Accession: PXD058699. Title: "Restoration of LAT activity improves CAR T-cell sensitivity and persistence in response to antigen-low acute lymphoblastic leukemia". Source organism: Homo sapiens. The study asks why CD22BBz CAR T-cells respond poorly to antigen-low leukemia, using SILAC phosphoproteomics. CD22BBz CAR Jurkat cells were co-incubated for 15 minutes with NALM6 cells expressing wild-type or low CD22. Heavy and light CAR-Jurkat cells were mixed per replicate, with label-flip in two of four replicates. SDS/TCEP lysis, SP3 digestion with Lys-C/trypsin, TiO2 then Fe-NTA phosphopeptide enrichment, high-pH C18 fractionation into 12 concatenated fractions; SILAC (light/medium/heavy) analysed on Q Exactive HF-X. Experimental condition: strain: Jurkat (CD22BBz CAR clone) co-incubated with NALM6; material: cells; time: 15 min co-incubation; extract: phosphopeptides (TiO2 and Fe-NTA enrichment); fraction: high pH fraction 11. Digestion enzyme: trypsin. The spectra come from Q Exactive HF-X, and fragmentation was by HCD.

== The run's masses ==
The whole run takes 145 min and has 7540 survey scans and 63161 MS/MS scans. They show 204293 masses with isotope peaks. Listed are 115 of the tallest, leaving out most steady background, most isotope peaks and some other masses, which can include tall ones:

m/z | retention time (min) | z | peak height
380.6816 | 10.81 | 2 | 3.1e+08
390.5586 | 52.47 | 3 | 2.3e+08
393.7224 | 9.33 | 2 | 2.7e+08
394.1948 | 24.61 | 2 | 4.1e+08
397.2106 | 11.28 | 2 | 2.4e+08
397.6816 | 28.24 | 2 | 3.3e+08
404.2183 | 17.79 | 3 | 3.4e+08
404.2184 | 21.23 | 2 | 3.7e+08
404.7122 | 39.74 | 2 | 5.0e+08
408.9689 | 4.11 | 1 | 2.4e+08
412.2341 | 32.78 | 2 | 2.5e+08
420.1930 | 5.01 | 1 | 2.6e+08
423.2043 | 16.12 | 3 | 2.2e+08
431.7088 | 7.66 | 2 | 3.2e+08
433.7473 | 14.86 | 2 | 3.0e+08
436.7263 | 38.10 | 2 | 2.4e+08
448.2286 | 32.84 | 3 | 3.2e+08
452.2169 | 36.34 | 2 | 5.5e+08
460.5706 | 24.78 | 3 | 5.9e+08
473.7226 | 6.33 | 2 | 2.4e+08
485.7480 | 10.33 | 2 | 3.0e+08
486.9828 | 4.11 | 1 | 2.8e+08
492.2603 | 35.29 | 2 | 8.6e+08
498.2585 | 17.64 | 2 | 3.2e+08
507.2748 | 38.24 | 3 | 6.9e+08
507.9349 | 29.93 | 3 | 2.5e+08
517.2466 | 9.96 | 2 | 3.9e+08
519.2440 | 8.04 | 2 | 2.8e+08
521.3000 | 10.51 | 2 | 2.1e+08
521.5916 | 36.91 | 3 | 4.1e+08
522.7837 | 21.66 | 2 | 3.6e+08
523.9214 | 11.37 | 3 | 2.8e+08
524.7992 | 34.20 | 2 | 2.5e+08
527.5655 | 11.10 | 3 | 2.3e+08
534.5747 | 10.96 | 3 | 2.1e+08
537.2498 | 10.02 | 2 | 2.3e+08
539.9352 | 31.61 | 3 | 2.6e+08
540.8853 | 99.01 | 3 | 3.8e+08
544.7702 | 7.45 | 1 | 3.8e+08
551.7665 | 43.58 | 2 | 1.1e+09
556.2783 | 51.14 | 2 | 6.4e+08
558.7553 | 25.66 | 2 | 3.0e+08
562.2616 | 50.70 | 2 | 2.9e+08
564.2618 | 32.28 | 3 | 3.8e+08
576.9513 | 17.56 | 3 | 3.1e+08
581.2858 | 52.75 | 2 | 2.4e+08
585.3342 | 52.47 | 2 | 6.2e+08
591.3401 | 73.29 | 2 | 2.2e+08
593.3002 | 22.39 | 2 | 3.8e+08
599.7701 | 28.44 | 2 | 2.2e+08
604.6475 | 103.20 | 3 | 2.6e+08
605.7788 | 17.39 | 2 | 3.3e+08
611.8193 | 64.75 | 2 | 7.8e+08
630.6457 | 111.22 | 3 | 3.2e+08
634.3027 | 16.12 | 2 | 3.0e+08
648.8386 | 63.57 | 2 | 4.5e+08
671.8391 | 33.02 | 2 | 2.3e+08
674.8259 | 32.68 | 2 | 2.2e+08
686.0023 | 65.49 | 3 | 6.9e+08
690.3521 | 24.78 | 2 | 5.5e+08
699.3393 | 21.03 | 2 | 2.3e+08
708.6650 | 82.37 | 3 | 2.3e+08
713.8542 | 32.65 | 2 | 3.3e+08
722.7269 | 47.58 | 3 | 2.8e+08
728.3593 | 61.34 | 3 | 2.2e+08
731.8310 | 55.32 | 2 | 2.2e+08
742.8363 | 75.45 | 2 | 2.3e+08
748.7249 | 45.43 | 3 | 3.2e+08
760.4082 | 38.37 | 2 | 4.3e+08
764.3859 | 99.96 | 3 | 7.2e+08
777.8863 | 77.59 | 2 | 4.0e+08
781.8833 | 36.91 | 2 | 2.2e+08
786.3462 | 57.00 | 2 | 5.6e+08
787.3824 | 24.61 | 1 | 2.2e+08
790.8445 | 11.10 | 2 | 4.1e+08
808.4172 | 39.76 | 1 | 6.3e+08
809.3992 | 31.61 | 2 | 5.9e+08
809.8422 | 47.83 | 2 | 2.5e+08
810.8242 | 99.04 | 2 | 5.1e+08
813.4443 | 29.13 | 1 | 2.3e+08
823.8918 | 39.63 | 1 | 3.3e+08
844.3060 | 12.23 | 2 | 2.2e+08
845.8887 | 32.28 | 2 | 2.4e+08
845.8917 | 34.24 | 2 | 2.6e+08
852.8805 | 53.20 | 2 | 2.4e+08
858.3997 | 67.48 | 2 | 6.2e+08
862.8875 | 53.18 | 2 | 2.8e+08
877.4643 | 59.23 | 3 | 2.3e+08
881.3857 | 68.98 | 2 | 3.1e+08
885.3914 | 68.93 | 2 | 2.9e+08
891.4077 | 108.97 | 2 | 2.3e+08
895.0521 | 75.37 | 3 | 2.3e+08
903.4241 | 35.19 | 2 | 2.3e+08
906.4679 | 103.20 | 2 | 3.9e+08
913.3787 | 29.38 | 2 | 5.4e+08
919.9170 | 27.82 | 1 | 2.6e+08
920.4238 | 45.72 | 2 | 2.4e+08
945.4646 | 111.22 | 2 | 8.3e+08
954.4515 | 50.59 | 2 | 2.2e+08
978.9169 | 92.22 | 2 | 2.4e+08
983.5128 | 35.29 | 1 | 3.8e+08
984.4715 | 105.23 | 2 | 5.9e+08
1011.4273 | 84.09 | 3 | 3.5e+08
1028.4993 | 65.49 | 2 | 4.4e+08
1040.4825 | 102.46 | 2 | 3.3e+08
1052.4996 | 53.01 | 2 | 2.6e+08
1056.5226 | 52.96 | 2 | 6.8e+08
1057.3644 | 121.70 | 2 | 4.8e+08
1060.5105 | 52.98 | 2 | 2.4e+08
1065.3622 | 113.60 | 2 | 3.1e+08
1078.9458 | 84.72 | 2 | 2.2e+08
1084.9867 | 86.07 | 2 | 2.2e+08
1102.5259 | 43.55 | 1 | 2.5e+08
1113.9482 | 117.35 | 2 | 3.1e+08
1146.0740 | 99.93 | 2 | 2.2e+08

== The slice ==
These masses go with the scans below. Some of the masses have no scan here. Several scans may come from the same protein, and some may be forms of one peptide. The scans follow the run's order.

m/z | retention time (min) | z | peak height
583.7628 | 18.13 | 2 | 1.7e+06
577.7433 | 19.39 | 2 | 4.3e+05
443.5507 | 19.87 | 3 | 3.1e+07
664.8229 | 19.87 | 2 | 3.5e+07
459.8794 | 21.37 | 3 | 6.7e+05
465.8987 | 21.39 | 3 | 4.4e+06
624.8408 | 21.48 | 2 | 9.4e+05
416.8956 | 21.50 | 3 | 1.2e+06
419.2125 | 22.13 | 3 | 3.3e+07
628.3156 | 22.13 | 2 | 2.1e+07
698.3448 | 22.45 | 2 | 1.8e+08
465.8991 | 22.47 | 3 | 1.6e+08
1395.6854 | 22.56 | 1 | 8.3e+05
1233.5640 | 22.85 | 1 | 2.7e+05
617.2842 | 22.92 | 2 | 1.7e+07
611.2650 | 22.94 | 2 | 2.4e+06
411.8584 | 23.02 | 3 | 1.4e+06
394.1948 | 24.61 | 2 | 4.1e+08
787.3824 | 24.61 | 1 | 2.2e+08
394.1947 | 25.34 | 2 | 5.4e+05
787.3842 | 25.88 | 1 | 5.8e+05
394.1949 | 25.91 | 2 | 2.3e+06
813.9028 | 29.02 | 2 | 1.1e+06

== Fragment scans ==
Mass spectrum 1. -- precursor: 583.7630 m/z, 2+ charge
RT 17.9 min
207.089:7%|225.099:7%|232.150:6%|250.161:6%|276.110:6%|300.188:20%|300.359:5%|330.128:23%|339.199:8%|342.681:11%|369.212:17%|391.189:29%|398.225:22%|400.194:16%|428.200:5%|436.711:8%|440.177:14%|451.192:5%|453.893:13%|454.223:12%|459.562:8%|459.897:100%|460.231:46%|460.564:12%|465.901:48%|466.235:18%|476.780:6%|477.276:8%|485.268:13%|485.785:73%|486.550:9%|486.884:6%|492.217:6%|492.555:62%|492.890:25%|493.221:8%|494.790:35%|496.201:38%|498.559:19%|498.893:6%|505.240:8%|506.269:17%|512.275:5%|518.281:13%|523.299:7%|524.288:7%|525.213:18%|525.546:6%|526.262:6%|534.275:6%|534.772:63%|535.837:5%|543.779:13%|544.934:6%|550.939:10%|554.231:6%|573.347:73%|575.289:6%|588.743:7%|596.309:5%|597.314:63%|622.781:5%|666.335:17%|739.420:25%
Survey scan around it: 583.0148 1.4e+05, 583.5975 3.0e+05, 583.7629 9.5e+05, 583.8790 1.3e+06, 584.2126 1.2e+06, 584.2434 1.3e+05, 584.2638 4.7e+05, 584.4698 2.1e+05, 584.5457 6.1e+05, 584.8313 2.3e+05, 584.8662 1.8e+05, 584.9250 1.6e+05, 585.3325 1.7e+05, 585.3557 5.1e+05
Top hit: R[Label:13C(6)]S[Phospho]PS[Phospho]PPPTR[Label:13C(6)] 45%
Identified fragments: 573.347 = y5, 534.772 = precursor-H3PO4^2, 496.201 = b4-H3PO4, 739.420 = y7-H3PO4, 330.128 = b2, 232.150 = b2-H3PO4

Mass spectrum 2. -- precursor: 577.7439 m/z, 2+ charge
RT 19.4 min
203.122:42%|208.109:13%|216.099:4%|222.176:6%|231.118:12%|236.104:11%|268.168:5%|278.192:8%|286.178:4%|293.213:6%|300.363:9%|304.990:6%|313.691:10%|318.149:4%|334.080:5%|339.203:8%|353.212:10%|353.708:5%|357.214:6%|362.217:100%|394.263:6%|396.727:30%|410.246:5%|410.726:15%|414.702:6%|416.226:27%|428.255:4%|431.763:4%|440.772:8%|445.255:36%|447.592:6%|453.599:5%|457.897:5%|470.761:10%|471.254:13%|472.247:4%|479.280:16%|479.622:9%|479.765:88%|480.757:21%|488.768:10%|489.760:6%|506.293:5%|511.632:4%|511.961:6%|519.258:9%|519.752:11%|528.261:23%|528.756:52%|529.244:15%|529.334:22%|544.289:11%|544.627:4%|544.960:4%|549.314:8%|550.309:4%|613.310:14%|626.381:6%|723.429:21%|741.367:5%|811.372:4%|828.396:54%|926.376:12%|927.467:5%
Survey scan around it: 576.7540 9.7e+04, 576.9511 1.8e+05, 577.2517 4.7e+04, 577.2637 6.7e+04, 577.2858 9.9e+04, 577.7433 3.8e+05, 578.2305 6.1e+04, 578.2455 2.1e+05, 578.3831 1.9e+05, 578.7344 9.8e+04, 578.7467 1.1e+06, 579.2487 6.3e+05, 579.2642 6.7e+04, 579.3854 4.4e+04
Top hit: S[Phospho]PS[Phospho]PPPTRR 99%
Identified fragments: 362.217 = y6^2, 528.756 = precursor-H3PO4^2, 445.255 = y8-H3PO4^2, 396.727 = y7-H3PO4^2, 723.429 = y6, 313.691 = y5^2, 353.212 = y6-H2O^2, 549.314 = int. PPPTR, 626.381 = y5, 353.708 = y6-NH3^2, 334.080 = b3-H3PO4

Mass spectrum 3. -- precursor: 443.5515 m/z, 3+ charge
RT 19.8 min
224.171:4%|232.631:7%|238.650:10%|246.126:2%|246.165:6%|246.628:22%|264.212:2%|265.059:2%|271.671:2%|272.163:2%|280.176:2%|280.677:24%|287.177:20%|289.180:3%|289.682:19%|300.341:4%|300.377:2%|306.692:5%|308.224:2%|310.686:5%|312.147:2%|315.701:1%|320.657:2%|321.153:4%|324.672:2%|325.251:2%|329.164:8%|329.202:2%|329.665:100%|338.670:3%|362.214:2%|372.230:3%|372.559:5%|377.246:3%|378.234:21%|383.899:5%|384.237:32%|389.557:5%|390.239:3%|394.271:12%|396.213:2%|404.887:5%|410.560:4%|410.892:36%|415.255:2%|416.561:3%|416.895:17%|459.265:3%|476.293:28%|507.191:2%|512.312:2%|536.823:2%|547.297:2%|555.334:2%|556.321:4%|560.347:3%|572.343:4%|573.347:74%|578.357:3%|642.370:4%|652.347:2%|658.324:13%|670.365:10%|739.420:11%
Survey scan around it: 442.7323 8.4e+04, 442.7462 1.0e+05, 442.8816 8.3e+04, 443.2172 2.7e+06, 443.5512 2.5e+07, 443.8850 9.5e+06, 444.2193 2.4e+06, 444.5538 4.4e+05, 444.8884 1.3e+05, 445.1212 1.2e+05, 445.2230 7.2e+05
Top hit: R[Label:13C(6)]R[Label:13C(6)]S[Phospho]PS[Phospho]PPPTR[Label:13C(6)] 99%
Identified fragments: 329.665 = b5-H3PO4^2, 573.347 = y5, 410.892 = precursor-H3PO4^3, 476.293 = y4, 246.628 = b3^2, 287.177 = y5^2, 658.324 = b5-H3PO4, 394.271 = b3-H3PO4, 739.420 = y7-H3PO4, 238.650 = y4^2, 246.165 = b4-H3PO4^2, 556.321 = y5-NH3, 642.370 = y6-H3PO4, 459.265 = y4-NH3, 265.059 = int. S[Phospho]P, 325.251 = b2, 308.224 = b2-NH3, 555.334 = y5-H2O, 362.214 = y3-NH3

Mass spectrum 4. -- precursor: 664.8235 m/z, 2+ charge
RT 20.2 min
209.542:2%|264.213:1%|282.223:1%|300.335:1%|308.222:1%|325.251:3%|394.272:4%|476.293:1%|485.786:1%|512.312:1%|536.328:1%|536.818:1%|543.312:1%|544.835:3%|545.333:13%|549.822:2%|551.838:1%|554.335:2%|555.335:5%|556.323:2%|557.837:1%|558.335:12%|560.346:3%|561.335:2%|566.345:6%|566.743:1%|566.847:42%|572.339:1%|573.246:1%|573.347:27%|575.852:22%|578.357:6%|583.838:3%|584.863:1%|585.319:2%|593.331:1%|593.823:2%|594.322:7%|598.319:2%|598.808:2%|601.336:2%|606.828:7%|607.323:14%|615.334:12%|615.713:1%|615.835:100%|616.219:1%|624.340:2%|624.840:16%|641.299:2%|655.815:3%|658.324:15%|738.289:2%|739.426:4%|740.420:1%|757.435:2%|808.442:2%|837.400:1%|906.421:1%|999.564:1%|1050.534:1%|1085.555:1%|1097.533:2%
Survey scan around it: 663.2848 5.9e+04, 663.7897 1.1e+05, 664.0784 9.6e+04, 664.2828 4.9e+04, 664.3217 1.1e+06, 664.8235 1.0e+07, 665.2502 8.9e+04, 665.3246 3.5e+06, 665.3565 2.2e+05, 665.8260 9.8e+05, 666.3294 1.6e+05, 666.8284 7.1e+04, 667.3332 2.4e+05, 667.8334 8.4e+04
Same neutral mass as scan 3, at another charge and at about the same time. Shared peaks include scan 3's b2, y4 and y5.
Top hit: R[Label:13C(6)]R[Label:13C(6)]S[Phospho]PS[Phospho]PPPTR[Label:13C(6)] 99%
Identified fragments: 615.835 = precursor-H3PO4^2, 573.347 = y5, 658.324 = b5-H3PO4, 555.335 = y5-H2O, 394.272 = b3-H3PO4, 739.426 = y7-H3PO4, 655.815 = precursor-H2O^2, 325.251 = b2, 556.323 = y5-NH3, 738.289 = b5-H2O, 476.293 = y4, 1050.534 = b9-H3PO4, 308.222 = b2-NH3, 837.400 = y7, 906.421 = y8-H3PO4

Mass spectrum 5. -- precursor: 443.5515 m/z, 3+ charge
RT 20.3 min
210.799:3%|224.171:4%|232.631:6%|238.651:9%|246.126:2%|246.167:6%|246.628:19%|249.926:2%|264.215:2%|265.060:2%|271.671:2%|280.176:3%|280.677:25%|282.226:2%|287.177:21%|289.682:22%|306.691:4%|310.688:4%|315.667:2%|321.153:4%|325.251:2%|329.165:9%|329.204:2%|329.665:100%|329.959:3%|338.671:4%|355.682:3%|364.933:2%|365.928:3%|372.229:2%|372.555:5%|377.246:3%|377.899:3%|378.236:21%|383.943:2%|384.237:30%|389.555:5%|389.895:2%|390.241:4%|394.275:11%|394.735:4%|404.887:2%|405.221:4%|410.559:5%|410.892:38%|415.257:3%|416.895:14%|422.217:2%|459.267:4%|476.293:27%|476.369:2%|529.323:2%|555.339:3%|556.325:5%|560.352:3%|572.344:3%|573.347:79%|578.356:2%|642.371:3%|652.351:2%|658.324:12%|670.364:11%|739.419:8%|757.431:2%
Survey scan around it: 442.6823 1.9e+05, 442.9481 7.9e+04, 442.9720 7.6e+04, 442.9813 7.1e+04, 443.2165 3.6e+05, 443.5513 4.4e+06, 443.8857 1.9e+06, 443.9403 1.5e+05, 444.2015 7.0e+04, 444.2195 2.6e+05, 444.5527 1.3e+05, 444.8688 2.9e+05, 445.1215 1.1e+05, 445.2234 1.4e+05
Same precursor as scan 3 and at about the same time. Shared peaks include that scan's b2, b3^2, y4, y4^2, y5 and y5^2.
Top hit: R[Label:13C(6)]R[Label:13C(6)]S[Phospho]PS[Phospho]PPPTR[Label:13C(6)] 99%
Identified fragments: 329.665 = b5-H3PO4^2, 573.347 = y5, 410.892 = precursor-H3PO4^3, 476.293 = y4, 287.177 = y5^2, 246.628 = b3^2, 658.324 = b5-H3PO4, 394.275 = b3-H3PO4, 238.651 = y4^2, 739.419 = y7-H3PO4, 246.167 = b4-H3PO4^2, 556.325 = y5-NH3, 459.267 = y4-NH3, 642.371 = y6-H3PO4, 555.339 = y5-H2O, 325.251 = b2, 265.060 = int. S[Phospho]P

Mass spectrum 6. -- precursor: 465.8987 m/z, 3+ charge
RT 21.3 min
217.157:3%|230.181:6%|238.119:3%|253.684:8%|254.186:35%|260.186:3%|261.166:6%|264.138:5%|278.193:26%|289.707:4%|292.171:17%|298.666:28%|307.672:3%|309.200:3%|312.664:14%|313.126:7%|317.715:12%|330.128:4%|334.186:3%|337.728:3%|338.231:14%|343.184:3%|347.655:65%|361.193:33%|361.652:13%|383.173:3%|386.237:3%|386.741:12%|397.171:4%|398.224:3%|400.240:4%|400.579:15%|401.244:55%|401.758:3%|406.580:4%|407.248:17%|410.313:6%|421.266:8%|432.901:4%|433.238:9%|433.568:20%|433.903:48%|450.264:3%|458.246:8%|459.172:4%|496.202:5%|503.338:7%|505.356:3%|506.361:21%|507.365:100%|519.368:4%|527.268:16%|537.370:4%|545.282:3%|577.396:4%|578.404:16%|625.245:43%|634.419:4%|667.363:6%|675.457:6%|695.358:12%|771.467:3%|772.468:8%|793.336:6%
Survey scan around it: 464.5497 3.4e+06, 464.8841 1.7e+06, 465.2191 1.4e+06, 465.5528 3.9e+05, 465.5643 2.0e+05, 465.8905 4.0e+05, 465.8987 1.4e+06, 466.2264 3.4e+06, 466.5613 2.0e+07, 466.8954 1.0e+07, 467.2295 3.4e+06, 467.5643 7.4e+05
Top hit: unidentified

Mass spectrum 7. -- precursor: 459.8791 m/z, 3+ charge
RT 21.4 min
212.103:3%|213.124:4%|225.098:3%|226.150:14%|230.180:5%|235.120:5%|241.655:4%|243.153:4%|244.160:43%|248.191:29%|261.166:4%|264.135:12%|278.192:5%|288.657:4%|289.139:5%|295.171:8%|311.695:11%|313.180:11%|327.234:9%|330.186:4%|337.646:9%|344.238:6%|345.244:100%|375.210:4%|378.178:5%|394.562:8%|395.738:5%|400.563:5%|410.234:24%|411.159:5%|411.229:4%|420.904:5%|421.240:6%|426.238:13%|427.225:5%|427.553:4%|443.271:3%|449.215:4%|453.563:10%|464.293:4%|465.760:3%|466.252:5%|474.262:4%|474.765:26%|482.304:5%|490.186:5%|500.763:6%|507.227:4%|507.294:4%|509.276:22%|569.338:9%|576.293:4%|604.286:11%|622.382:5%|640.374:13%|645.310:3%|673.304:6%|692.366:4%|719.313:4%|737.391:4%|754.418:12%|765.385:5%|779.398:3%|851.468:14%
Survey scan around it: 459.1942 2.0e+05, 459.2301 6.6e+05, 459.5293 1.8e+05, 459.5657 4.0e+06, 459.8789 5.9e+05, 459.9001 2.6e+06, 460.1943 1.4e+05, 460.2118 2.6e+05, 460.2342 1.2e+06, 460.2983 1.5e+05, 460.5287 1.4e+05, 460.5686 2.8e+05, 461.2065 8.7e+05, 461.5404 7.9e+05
Top hit: not identified

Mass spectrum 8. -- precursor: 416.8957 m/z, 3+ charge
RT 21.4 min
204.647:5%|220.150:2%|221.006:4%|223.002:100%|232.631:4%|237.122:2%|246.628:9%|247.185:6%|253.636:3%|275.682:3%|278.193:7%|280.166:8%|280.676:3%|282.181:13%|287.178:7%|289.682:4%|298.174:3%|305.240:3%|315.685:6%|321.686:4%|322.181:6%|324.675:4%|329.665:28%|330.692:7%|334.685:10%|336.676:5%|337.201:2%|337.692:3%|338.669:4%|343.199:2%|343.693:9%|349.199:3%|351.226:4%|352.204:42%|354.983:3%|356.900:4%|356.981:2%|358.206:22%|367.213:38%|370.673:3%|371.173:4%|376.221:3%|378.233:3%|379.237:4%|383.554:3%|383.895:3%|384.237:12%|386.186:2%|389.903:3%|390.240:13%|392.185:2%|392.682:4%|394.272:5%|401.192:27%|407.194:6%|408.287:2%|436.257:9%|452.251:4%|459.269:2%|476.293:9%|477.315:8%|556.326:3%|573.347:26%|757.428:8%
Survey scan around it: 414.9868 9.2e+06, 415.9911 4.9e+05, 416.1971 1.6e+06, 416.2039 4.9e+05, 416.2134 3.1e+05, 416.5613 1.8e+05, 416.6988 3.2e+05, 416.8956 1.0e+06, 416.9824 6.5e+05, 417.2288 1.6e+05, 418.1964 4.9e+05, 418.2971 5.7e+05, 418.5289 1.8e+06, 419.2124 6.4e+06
Relative to scan 4, the neutral mass is about 79.97 Da lighter. The peaks in common include scan 4's y4 and y5. Shifted by that mass: scan 4's y7 to 757.428.
Top hit: R[Label:13C(6)]R[Label:13C(6)]S[Phospho]PSPPPTR[Label:13C(6)] 95%
Identified fragments: 329.665 = b5-H2O^2, 573.347 = y5, 384.237 = precursor-H3PO4^3, 476.293 = y4, 246.628 = b3^2, 757.428 = y7, 287.178 = y5^2, 330.692 = y6^2, 322.181 = y6-NH3^2, 394.272 = b3-H3PO4, 379.237 = y3, 289.682 = b5-H3PO4^2, 338.669 = b5^2, 321.686 = y6-H2O^2, 556.326 = y5-NH3, 459.269 = y4-NH3

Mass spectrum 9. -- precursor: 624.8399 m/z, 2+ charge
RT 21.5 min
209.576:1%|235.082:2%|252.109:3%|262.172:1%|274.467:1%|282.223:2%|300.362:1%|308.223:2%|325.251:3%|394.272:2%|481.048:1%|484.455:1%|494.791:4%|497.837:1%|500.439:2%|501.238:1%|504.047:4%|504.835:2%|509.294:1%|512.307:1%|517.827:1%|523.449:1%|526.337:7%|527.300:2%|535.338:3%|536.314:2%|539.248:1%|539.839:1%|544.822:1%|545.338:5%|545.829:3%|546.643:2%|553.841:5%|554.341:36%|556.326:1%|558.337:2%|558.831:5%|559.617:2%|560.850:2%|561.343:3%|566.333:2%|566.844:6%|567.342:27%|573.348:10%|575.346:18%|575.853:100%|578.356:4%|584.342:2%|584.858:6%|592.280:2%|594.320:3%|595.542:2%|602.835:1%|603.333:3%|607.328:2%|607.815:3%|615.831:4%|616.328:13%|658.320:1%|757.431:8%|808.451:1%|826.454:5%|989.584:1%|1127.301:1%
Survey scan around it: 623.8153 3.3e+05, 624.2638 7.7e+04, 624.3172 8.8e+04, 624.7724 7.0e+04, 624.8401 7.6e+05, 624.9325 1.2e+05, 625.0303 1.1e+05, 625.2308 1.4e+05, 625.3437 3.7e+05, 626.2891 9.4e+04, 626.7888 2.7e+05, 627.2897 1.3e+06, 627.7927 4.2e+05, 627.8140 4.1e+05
Against scan 4, the neutral mass is about 79.97 Da lighter. Shared peaks include scan 4's b2 and y5. Shifted by that mass: that scan's y7 to 757.431.
Top hit: R[Label:13C(6)]R[Label:13C(6)]S[Phospho]PSPPPTR[Label:13C(6)] 75%
Identified fragments: 575.853 = precursor-H3PO4^2, 616.328 = precursor-NH3^2, 573.348 = y5, 757.431 = y7, 826.454 = y8-H3PO4, 615.831 = precursor-H2O^2, 578.356 = b5-H3PO4, 494.791 = y9-H3PO4^2, 325.251 = b2, 394.272 = b3-H3PO4, 308.223 = b2-NH3, 556.326 = y5-NH3, 658.320 = b5-H2O

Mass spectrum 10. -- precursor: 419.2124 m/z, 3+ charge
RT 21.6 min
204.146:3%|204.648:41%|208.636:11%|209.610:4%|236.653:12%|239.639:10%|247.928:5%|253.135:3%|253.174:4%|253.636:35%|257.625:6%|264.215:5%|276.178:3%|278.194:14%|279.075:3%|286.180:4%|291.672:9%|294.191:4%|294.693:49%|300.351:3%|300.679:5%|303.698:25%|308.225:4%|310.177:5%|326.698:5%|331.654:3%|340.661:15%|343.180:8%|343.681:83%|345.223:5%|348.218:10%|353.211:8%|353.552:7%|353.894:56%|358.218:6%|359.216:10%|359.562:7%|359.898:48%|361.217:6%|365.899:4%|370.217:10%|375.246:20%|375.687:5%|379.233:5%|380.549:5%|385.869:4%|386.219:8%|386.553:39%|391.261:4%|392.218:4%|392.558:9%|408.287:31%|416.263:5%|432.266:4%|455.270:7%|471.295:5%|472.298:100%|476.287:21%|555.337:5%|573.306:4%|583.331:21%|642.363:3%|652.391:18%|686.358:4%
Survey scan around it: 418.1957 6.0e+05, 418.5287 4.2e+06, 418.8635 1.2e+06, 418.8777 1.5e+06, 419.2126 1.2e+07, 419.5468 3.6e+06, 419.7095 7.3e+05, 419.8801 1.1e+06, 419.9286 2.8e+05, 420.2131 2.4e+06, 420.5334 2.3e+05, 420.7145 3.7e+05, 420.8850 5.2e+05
Top hit: R[Label:13C(6)]R[Label:13C(6)]T[Phospho]PT[Phospho]PPPR[Label:13C(6)] 99%
Identified fragments: 472.298 = y4, 343.681 = b5-H3PO4^2, 204.648 = b3-H3PO4^2, 386.553 = precursor-H3PO4^3, 253.636 = b3^2, 408.287 = b3-H3PO4, 375.246 = y3, 652.391 = y6-H3PO4, 278.194 = y2, 236.653 = y4^2, 455.270 = y4-NH3, 358.218 = y3-NH3, 375.687 = y6^2, 326.698 = y6-H3PO4^2, 555.337 = y5-H3PO4, 253.174 = b4-H3PO4^2, 686.358 = b5-H3PO4, 308.225 = b2-NH3, 279.075 = int. T[Phospho]P

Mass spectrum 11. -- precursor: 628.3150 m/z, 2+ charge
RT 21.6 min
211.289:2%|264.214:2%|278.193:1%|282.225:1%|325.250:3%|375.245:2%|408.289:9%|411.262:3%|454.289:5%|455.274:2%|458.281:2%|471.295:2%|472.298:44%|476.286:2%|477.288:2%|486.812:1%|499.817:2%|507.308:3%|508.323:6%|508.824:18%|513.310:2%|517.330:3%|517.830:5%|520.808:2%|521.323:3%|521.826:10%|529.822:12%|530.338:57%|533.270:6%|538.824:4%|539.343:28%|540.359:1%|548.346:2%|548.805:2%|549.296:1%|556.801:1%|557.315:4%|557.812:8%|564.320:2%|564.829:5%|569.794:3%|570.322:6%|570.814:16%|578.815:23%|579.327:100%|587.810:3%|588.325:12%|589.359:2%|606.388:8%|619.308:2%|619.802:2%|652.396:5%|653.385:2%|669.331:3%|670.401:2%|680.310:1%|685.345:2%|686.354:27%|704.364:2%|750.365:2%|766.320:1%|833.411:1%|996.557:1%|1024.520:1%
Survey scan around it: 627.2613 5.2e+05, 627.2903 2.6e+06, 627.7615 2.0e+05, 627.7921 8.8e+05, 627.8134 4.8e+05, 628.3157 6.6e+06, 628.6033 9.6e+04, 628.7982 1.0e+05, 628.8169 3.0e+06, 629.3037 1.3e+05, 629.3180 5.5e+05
Same neutral mass as scan 10, in a different charge state and at about the same time. Shared peaks include scan 10's y2, y3 and y4.
Top hit: R[Label:13C(6)]R[Label:13C(6)]T[Phospho]PT[Phospho]PPPR[Label:13C(6)] 99%
Identified fragments: 579.327 = precursor-H3PO4^2, 472.298 = y4, 686.354 = b5-H3PO4, 408.289 = b3-H3PO4, 454.289 = y4-H2O, 325.250 = b2, 375.245 = y3, 455.274 = y4-NH3, 619.802 = precursor-NH3^2, 750.365 = y6, 619.308 = precursor-H2O^2, 278.193 = y2, 766.320 = b5-H2O

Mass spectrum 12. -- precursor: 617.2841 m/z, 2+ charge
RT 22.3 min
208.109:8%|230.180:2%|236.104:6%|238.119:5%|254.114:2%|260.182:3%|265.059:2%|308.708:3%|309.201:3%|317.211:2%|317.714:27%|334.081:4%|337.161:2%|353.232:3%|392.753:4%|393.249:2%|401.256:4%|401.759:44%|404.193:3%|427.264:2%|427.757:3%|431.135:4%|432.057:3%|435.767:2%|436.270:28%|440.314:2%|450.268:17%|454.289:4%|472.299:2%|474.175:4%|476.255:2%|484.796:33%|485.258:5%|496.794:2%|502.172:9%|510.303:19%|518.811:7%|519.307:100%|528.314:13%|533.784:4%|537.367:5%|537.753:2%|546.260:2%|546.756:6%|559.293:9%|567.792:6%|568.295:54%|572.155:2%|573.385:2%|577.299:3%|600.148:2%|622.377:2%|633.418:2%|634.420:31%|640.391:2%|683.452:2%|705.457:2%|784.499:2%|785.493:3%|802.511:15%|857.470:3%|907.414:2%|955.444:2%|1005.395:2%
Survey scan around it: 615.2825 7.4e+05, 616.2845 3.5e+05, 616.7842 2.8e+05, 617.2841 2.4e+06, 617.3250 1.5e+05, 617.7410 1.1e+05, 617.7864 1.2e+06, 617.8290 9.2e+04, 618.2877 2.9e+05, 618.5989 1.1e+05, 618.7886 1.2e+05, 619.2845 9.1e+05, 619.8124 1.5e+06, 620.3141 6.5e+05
Top hit: S[Phospho]PS[Phospho]PAPPPR[Label:13C(6)]R[Label:13C(6)] 99%
Identified fragments: 568.295 = precursor-H3PO4^2, 401.759 = y7^2, 484.796 = y9-H3PO4^2, 634.420 = y5, 436.270 = y8-H3PO4^2, 317.714 = y5^2, 802.511 = y7, 502.172 = b5-H3PO4, 537.367 = y4, 485.258 = y8^2, 334.081 = b3-H3PO4, 431.135 = b4-H3PO4, 533.784 = y9^2, 454.289 = int. PPPR[Label:13C(6)], 432.057 = b3, 353.232 = y6^2, 260.182 = int. PR[Label:13C(6)], 309.201 = y5-NH3^2, 440.314 = y3, 265.059 = b2, 622.377 = int. PAPPPR[Label:13C(6)], 955.444 = b9-H3PO4, 600.148 = b5, 476.255 = y8-H2O^2, 572.155 = a5, 393.249 = y7-NH3^2, 705.457 = y6

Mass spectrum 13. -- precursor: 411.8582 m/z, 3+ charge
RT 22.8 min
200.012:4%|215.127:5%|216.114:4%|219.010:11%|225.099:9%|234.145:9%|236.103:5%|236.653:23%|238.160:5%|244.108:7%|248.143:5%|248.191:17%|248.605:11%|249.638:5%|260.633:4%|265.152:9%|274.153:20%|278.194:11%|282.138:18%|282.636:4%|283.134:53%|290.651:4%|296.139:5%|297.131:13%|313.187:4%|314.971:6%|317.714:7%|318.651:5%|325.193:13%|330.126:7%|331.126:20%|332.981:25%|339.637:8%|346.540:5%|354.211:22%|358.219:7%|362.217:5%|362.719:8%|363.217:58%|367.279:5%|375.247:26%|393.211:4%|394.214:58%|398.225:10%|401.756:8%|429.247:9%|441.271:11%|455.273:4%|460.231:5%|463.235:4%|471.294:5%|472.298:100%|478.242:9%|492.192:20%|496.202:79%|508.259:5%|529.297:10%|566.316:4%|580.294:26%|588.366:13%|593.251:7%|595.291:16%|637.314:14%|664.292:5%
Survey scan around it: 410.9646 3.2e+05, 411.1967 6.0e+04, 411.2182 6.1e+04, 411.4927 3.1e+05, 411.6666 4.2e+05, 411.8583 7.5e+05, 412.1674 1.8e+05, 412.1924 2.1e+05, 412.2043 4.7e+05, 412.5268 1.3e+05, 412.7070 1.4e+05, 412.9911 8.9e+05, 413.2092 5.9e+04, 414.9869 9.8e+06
Top hit: R[Label:13C(6)]S[Phospho]PS[Phospho]PAPPPR[Label:13C(6)] 99%
Identified fragments: 472.298 = y4, 496.202 = b4-H3PO4, 375.247 = y3, 236.653 = y4^2, 297.131 = b5-H3PO4^2, 248.605 = b4-H3PO4^2, 278.194 = y2, 593.251 = b5-H3PO4, 330.126 = b2, 358.219 = y3-NH3, 664.292 = b6-H3PO4, 455.273 = y4-NH3

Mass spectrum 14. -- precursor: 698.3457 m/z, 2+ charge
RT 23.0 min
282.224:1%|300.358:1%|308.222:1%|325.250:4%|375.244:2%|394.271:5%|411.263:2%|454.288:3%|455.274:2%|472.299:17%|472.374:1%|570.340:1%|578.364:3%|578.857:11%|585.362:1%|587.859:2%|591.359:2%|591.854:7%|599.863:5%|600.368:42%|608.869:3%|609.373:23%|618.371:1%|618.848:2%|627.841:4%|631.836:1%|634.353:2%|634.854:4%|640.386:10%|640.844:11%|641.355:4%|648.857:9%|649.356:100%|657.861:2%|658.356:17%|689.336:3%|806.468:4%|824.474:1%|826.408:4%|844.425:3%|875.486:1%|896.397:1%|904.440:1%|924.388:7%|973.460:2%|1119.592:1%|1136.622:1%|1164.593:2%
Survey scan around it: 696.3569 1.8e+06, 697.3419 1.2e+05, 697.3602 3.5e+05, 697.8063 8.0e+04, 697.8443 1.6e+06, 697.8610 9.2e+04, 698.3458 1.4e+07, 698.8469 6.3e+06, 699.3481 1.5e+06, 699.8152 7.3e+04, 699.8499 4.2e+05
Top hit: R[Label:13C(6)]R[Label:13C(6)]S[Phospho]PS[Phospho]PAPPPR[Label:13C(6)] 99%
Identified fragments: 649.356 = precursor-H3PO4^2, 472.299 = y4, 640.386 = y6, 924.388 = b7, 394.271 = b3-H3PO4, 826.408 = b7-H3PO4, 806.468 = y8-H3PO4, 325.250 = b2, 454.288 = y4-H2O, 689.336 = precursor-H2O^2, 455.274 = y4-NH3, 973.460 = y9-H3PO4, 375.244 = y3, 896.397 = a7, 904.440 = y8, 308.222 = b2-NH3

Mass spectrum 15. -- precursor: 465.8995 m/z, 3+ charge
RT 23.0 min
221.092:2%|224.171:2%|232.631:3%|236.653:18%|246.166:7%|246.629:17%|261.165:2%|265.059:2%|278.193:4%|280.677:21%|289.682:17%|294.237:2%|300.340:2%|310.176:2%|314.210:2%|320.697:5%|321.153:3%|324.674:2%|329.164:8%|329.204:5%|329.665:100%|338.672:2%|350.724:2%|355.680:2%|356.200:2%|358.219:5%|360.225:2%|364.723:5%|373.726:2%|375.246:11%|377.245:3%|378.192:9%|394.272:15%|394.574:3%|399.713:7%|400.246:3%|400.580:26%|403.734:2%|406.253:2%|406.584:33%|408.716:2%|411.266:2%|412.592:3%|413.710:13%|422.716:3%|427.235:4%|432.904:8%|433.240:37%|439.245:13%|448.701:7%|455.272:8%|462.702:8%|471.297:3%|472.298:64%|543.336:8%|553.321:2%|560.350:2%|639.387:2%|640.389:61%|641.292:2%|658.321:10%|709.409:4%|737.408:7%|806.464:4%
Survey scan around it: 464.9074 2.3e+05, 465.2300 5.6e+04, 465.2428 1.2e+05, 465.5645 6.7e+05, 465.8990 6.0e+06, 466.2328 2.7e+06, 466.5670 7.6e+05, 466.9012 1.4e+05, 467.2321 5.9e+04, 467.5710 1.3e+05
The same neutral mass as scan 14, in a different charge state and at about the same time. The peaks in common include scan 14's y3, y4 and y6.
Top hit: R[Label:13C(6)]R[Label:13C(6)]S[Phospho]PS[Phospho]PAPPPR[Label:13C(6)] 99%
Identified fragments: 329.665 = b5-H3PO4^2, 472.298 = y4, 640.389 = y6, 433.240 = precursor-H3PO4^3, 236.653 = y4^2, 246.629 = b3^2, 394.272 = b3-H3PO4, 413.710 = b7-H3PO4^2, 375.246 = y3, 658.321 = b5-H3PO4, 378.192 = b6-H3PO4^2, 543.336 = y5, 462.702 = b7^2, 455.272 = y4-NH3, 246.166 = b4-H3PO4^2, 320.697 = y6^2, 358.219 = y3-NH3, 806.464 = y8-H3PO4, 278.193 = y2, 709.409 = y7-H3PO4, 261.165 = y2-NH3, 403.734 = y8-H3PO4^2, 265.059 = int. S[Phospho]P

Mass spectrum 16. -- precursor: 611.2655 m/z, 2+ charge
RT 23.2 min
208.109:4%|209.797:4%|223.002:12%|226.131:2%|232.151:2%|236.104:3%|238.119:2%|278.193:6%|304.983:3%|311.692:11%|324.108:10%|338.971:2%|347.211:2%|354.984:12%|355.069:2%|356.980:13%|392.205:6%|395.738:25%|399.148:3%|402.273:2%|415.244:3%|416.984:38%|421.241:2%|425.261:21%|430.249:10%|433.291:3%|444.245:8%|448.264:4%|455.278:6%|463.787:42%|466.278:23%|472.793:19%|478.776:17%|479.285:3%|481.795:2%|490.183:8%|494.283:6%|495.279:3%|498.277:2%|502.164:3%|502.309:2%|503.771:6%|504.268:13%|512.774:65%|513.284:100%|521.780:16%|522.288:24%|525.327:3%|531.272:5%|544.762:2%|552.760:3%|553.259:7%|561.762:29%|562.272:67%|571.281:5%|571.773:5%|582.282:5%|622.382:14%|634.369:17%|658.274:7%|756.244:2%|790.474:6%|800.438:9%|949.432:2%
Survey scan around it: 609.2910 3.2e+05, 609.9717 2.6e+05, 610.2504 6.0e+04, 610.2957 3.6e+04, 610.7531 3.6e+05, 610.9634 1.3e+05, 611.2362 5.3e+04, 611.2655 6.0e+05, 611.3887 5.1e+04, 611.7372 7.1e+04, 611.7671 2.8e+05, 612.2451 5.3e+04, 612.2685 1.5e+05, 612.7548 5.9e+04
Top hit: RS[Phospho]PS[Phospho]PAPPPR 90%
Identified fragments: 562.272 = precursor-H3PO4^2, 466.278 = y4, 634.369 = y6, 324.108 = b2, 800.438 = y8-H3PO4, 490.183 = b4-H3PO4, 658.274 = b6-H3PO4, 448.264 = y4-H2O, 756.244 = b6, 226.131 = b2-H3PO4, 949.432 = b9-H3PO4

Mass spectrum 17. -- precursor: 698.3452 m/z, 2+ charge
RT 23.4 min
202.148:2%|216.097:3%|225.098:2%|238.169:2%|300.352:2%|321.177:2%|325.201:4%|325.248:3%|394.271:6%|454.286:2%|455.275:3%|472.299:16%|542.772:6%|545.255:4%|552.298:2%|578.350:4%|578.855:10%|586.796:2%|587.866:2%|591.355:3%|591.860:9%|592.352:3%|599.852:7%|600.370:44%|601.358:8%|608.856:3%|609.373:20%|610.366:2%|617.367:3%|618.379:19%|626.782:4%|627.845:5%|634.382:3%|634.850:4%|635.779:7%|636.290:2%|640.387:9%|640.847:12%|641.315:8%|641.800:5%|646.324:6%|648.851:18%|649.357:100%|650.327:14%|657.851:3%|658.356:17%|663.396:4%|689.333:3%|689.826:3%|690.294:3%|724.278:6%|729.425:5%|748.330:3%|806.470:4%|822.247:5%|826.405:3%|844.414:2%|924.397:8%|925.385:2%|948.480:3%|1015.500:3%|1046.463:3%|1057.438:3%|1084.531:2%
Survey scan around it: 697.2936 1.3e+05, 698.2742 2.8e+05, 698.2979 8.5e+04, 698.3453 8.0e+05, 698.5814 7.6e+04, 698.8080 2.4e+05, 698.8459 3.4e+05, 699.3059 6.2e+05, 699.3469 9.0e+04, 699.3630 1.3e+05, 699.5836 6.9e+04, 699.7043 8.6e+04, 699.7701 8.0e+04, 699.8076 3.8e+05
The same precursor as scan 14 and at about the same time. Recurring here: scan 14's b2, b7, y4 and y6.
Top hit: R[Label:13C(6)]R[Label:13C(6)]S[Phospho]PS[Phospho]PAPPPR[Label:13C(6)] 65%
Identified fragments: 649.357 = precursor-H3PO4^2, 472.299 = y4, 640.387 = y6, 924.397 = b7, 394.271 = b3-H3PO4, 806.470 = y8-H3PO4, 826.405 = b7-H3PO4, 325.248 = b2, 689.333 = precursor-H2O^2, 689.826 = precursor-NH3^2, 455.275 = y4-NH3, 454.286 = y4-H2O

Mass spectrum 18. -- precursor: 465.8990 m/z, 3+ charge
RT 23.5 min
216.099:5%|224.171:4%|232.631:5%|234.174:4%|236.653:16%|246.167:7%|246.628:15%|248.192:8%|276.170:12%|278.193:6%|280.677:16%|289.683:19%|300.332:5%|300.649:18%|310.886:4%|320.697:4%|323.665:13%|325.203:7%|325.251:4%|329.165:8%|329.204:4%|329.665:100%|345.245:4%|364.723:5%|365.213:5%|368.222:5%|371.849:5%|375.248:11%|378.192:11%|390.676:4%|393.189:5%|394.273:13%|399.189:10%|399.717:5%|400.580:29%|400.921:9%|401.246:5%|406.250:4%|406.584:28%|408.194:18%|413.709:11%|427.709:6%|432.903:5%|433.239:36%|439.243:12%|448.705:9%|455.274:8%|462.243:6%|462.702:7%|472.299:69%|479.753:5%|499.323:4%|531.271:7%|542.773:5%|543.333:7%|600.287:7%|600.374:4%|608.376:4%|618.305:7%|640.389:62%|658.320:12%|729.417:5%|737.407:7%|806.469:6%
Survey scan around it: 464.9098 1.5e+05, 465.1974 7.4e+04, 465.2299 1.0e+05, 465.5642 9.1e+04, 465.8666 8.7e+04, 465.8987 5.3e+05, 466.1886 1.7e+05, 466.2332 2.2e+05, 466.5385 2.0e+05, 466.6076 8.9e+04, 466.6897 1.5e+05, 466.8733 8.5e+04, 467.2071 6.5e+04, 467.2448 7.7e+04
The same precursor as scan 15 and at about the same time. Recurring here: that scan's b7^2, y2, y3, y4, y4^2, y5, y6 and y6^2.
Top hit: R[Label:13C(6)]R[Label:13C(6)]S[Phospho]PS[Phospho]PAPPPR[Label:13C(6)] 99%
Identified fragments: 329.665 = b5-H3PO4^2, 472.299 = y4, 640.389 = y6, 433.239 = precursor-H3PO4^3, 236.653 = y4^2, 246.628 = b3^2, 394.273 = b3-H3PO4, 658.320 = b5-H3PO4, 378.192 = b6-H3PO4^2, 375.248 = y3, 413.709 = b7-H3PO4^2, 455.274 = y4-NH3, 543.333 = y5, 462.702 = b7^2, 246.167 = b4-H3PO4^2, 806.469 = y8-H3PO4, 462.243 = b8-H3PO4^2, 278.193 = y2, 320.697 = y6^2, 325.251 = b2

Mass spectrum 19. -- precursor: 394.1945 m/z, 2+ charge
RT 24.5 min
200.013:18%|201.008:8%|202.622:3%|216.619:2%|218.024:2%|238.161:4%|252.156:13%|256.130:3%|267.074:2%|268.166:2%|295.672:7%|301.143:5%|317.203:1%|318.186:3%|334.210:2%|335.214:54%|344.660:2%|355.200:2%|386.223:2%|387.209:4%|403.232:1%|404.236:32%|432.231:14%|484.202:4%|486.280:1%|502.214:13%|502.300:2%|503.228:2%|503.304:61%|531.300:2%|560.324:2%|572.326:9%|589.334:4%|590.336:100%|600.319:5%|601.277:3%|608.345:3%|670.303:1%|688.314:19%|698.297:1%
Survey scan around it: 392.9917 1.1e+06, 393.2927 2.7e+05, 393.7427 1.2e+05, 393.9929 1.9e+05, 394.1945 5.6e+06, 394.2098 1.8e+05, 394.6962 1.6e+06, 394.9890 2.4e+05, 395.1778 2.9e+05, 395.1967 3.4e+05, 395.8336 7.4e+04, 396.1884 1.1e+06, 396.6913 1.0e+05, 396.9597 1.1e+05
Top hit: VSVS[Phospho]PGR[Label:13C(6)] 99%
Identified fragments: 590.336 = y6-H3PO4, 503.304 = y5-H3PO4, 335.214 = y3, 404.236 = y4-H3PO4, 688.314 = y6, 502.214 = y4, 252.156 = y5-H3PO4^2, 295.672 = y6-H3PO4^2, 301.143 = y5^2, 238.161 = y2, 484.202 = y4-H2O, 202.622 = y4-H3PO4^2, 601.277 = y5, 318.186 = y3-NH3, 344.660 = y6^2, 268.166 = b3-H2O, 267.074 = int. VS[Phospho], 355.200 = b4-H3PO4, 317.203 = y3-H2O, 670.303 = y6-H2O

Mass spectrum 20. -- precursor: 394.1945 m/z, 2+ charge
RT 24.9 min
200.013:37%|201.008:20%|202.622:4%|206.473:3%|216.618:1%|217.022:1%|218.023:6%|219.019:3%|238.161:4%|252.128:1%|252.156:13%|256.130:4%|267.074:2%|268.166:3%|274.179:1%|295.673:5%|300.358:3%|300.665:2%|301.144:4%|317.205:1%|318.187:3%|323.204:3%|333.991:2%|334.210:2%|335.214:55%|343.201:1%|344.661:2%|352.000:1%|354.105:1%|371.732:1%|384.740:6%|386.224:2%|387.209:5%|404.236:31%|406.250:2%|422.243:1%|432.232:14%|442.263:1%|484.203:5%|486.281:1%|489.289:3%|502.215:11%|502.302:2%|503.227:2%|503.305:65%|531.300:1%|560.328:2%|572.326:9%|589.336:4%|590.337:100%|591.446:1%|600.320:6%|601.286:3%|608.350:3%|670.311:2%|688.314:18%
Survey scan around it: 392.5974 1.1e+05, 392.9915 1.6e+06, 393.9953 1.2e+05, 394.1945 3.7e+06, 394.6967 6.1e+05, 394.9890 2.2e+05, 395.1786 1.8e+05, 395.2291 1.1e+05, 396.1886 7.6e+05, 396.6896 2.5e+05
Same precursor as scan 19 and at about the same time. The peaks in common include that scan's y2, y3, y4, y5, y5^2, y6 and y6^2.
Top hit: VSVS[Phospho]PGR[Label:13C(6)] 99%
Identified fragments: 590.337 = y6-H3PO4, 503.305 = y5-H3PO4, 335.214 = y3, 404.236 = y4-H3PO4, 688.314 = y6, 252.156 = y5-H3PO4^2, 502.215 = y4, 295.673 = y6-H3PO4^2, 484.203 = y4-H2O, 301.144 = y5^2, 238.161 = y2, 202.622 = y4-H3PO4^2, 601.286 = y5, 268.166 = b3-H2O, 318.187 = y3-NH3, 344.661 = y6^2, 267.074 = int. VS[Phospho], 670.311 = y6-H2O, 354.105 = int. SVS[Phospho], 317.205 = y3-H2O

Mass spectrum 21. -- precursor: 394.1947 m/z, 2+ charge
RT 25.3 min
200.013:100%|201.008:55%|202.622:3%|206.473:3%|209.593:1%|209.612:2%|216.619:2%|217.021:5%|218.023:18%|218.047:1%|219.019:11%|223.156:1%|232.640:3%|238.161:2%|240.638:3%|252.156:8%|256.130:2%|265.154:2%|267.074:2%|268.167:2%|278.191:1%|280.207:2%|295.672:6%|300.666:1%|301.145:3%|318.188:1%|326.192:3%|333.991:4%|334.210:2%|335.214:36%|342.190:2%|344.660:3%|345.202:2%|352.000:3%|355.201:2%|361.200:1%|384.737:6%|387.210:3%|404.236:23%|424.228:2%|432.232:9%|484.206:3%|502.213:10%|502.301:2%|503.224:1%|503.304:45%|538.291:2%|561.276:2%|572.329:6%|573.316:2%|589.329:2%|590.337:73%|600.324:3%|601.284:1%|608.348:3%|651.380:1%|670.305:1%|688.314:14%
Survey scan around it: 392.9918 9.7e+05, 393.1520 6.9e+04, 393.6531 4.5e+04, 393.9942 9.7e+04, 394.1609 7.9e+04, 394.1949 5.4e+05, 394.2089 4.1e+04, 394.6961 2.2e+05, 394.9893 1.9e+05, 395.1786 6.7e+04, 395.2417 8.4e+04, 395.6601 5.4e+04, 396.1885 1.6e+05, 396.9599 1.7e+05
Same precursor as scan 19. Shared peaks include that scan's y2, y3, y4, y5, y5^2, y6 and y6^2.
Top hit: VSVS[Phospho]PGR[Label:13C(6)] 99%
Identified fragments: 590.337 = y6-H3PO4, 503.304 = y5-H3PO4, 335.214 = y3, 404.236 = y4-H3PO4, 688.314 = y6, 502.213 = y4, 252.156 = y5-H3PO4^2, 295.672 = y6-H3PO4^2, 484.206 = y4-H2O, 344.660 = y6^2, 301.145 = y5^2, 202.622 = y4-H3PO4^2, 238.161 = y2, 268.167 = b3-H2O, 267.074 = int. VS[Phospho], 355.201 = b4-H3PO4, 601.284 = y5, 670.305 = y6-H2O, 318.188 = y3-NH3

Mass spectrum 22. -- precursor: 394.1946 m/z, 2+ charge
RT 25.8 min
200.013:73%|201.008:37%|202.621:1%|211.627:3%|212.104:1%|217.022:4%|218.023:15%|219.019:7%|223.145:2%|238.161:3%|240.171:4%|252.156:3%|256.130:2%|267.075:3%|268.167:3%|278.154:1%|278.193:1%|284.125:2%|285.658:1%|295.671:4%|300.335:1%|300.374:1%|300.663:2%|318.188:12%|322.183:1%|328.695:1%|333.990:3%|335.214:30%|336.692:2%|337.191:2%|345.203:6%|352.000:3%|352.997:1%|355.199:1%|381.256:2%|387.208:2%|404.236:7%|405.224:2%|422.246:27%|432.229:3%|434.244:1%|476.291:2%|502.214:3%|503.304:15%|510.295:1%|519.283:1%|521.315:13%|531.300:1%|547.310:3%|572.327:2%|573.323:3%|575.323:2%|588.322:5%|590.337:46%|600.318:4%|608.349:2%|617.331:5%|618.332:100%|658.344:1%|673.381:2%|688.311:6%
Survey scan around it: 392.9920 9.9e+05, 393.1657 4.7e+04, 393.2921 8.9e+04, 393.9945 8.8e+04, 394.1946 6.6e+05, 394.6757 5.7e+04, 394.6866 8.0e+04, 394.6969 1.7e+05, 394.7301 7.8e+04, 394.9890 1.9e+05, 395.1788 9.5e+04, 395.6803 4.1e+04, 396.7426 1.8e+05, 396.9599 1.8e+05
The same precursor as scan 19. A modification may sit on another residue here, which would move the fragments between the two sites. Shared peaks include scan 19's y2, y3 and y6.
Top hit: VS[Phospho]VSPGR[Label:13C(6)] 98%
Identified fragments: 590.337 = y6-H3PO4, 335.214 = y3, 422.246 = y4, 503.304 = y5-H2O, 521.315 = y5, 318.188 = y3-NH3, 404.236 = y4-H2O, 345.203 = precursor-H3PO4^2, 688.311 = y6, 295.671 = y6-H3PO4^2, 252.156 = y5-H2O^2, 268.167 = b3-H3PO4, 267.075 = b2, 211.627 = y4^2, 238.161 = y2, 405.224 = y4-NH3, 202.621 = y4-H2O^2, 355.199 = b4-H3PO4

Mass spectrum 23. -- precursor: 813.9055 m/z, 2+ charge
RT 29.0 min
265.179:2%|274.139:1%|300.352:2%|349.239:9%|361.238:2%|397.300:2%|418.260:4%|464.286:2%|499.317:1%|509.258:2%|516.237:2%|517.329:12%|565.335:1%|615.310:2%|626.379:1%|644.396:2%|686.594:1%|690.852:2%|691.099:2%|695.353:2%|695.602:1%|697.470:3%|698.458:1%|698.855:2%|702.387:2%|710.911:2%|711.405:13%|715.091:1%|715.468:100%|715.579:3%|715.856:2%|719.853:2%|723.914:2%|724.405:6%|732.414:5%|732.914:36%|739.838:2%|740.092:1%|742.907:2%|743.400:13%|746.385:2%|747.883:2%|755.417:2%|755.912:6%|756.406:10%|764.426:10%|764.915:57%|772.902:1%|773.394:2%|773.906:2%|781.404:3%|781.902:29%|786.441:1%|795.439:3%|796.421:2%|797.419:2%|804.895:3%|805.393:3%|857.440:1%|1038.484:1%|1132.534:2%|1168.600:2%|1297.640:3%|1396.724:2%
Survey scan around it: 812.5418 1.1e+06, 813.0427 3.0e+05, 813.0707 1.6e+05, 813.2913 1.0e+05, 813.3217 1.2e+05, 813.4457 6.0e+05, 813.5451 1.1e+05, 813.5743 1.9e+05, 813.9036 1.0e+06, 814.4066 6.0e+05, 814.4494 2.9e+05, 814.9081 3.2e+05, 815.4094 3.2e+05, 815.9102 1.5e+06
Top hit: K[Label:2H(4)]VELS[Phospho]ESEEDK[Label:2H(4)]GGK[Label:2H(4)] 80%; else K[Label:2H(4)]VELSES[Phospho]EEDK[Label:2H(4)]GGK[Label:2H(4)] 5%
Positional isomers that this scan does not fully resolve.
Identified fragments, assuming the first: 764.915 = precursor-H3PO4^2, 805.393 = precursor-NH3^2, 804.895 = precursor-H2O^2, 1297.640 = y12-H3PO4, 1132.534 = b10-H3PO4, 397.300 = y4, 698.855 = y13-H3PO4^2, 1168.600 = y11-H3PO4, 1396.724 = y13-H3PO4, 361.238 = b3, 509.258 = b9-H3PO4^2, 265.179 = y3, 857.440 = y8

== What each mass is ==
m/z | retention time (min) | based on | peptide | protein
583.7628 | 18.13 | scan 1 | R[Label:13C(6)]S[Phospho]PS[Phospho]PPPTR[Label:13C(6)] (only a guess) | SRRM1, if the peptide is right
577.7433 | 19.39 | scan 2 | S[Phospho]PS[Phospho]PPPTRR | SRRM1
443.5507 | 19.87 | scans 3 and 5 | R[Label:13C(6)]R[Label:13C(6)]S[Phospho]PS[Phospho]PPPTR[Label:13C(6)] | SRRM1
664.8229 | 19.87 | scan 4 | R[Label:13C(6)]R[Label:13C(6)]S[Phospho]PS[Phospho]PPPTR[Label:13C(6)] | SRRM1
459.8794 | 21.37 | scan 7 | unlabelled | -
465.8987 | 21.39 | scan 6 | unlabelled | -
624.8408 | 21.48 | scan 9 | R[Label:13C(6)]R[Label:13C(6)]S[Phospho]PSPPPTR[Label:13C(6)] (uncertain) | SRRM1, if the peptide is right
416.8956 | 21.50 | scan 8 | R[Label:13C(6)]R[Label:13C(6)]S[Phospho]PSPPPTR[Label:13C(6)] | SRRM1
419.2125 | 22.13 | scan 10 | R[Label:13C(6)]R[Label:13C(6)]T[Phospho]PT[Phospho]PPPR[Label:13C(6)] | SRRM1
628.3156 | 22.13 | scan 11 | R[Label:13C(6)]R[Label:13C(6)]T[Phospho]PT[Phospho]PPPR[Label:13C(6)] | SRRM1
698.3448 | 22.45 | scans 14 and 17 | R[Label:13C(6)]R[Label:13C(6)]S[Phospho]PS[Phospho]PAPPPR[Label:13C(6)] | SRRM1
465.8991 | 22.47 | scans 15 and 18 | R[Label:13C(6)]R[Label:13C(6)]S[Phospho]PS[Phospho]PAPPPR[Label:13C(6)] | SRRM1
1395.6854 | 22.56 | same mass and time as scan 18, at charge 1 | R[Label:13C(6)]R[Label:13C(6)]S[Phospho]PS[Phospho]PAPPPR[Label:13C(6)] | SRRM1
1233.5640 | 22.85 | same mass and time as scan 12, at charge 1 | S[Phospho]PS[Phospho]PAPPPR[Label:13C(6)]R[Label:13C(6)] | SRRM1
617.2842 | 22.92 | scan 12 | S[Phospho]PS[Phospho]PAPPPR[Label:13C(6)]R[Label:13C(6)] | SRRM1
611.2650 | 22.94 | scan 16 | RS[Phospho]PS[Phospho]PAPPPR | SRRM1
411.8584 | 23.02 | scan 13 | R[Label:13C(6)]S[Phospho]PS[Phospho]PAPPPR[Label:13C(6)] | SRRM1
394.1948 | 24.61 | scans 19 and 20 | VSVS[Phospho]PGR[Label:13C(6)] | SRRM1
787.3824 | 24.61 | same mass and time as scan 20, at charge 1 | VSVS[Phospho]PGR[Label:13C(6)] | SRRM1
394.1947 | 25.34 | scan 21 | VSVS[Phospho]PGR[Label:13C(6)] | SRRM1
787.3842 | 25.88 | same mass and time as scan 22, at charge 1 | VS[Phospho]VSPGR[Label:13C(6)] | SRRM1
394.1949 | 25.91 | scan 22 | VS[Phospho]VSPGR[Label:13C(6)] | SRRM1
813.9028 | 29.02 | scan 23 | K[Label:2H(4)]VELS[Phospho]ESEEDK[Label:2H(4)]GGK[Label:2H(4)] (site uncertain) | SRRM1

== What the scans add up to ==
- Scans 2, 3, 4, 5, 8, 10, 11, 12, 13, 14, 15, 16, 18, 19, 20, 21, 22 and 23: 8 peptides of Serine/arginine repetitive matrix protein 1 (SRRM1, Q8IYB3). These scans cover residues 428-434, 459-472 and 547-578 of its 904 residues. Scans 1, 9 and 17 may belong here too.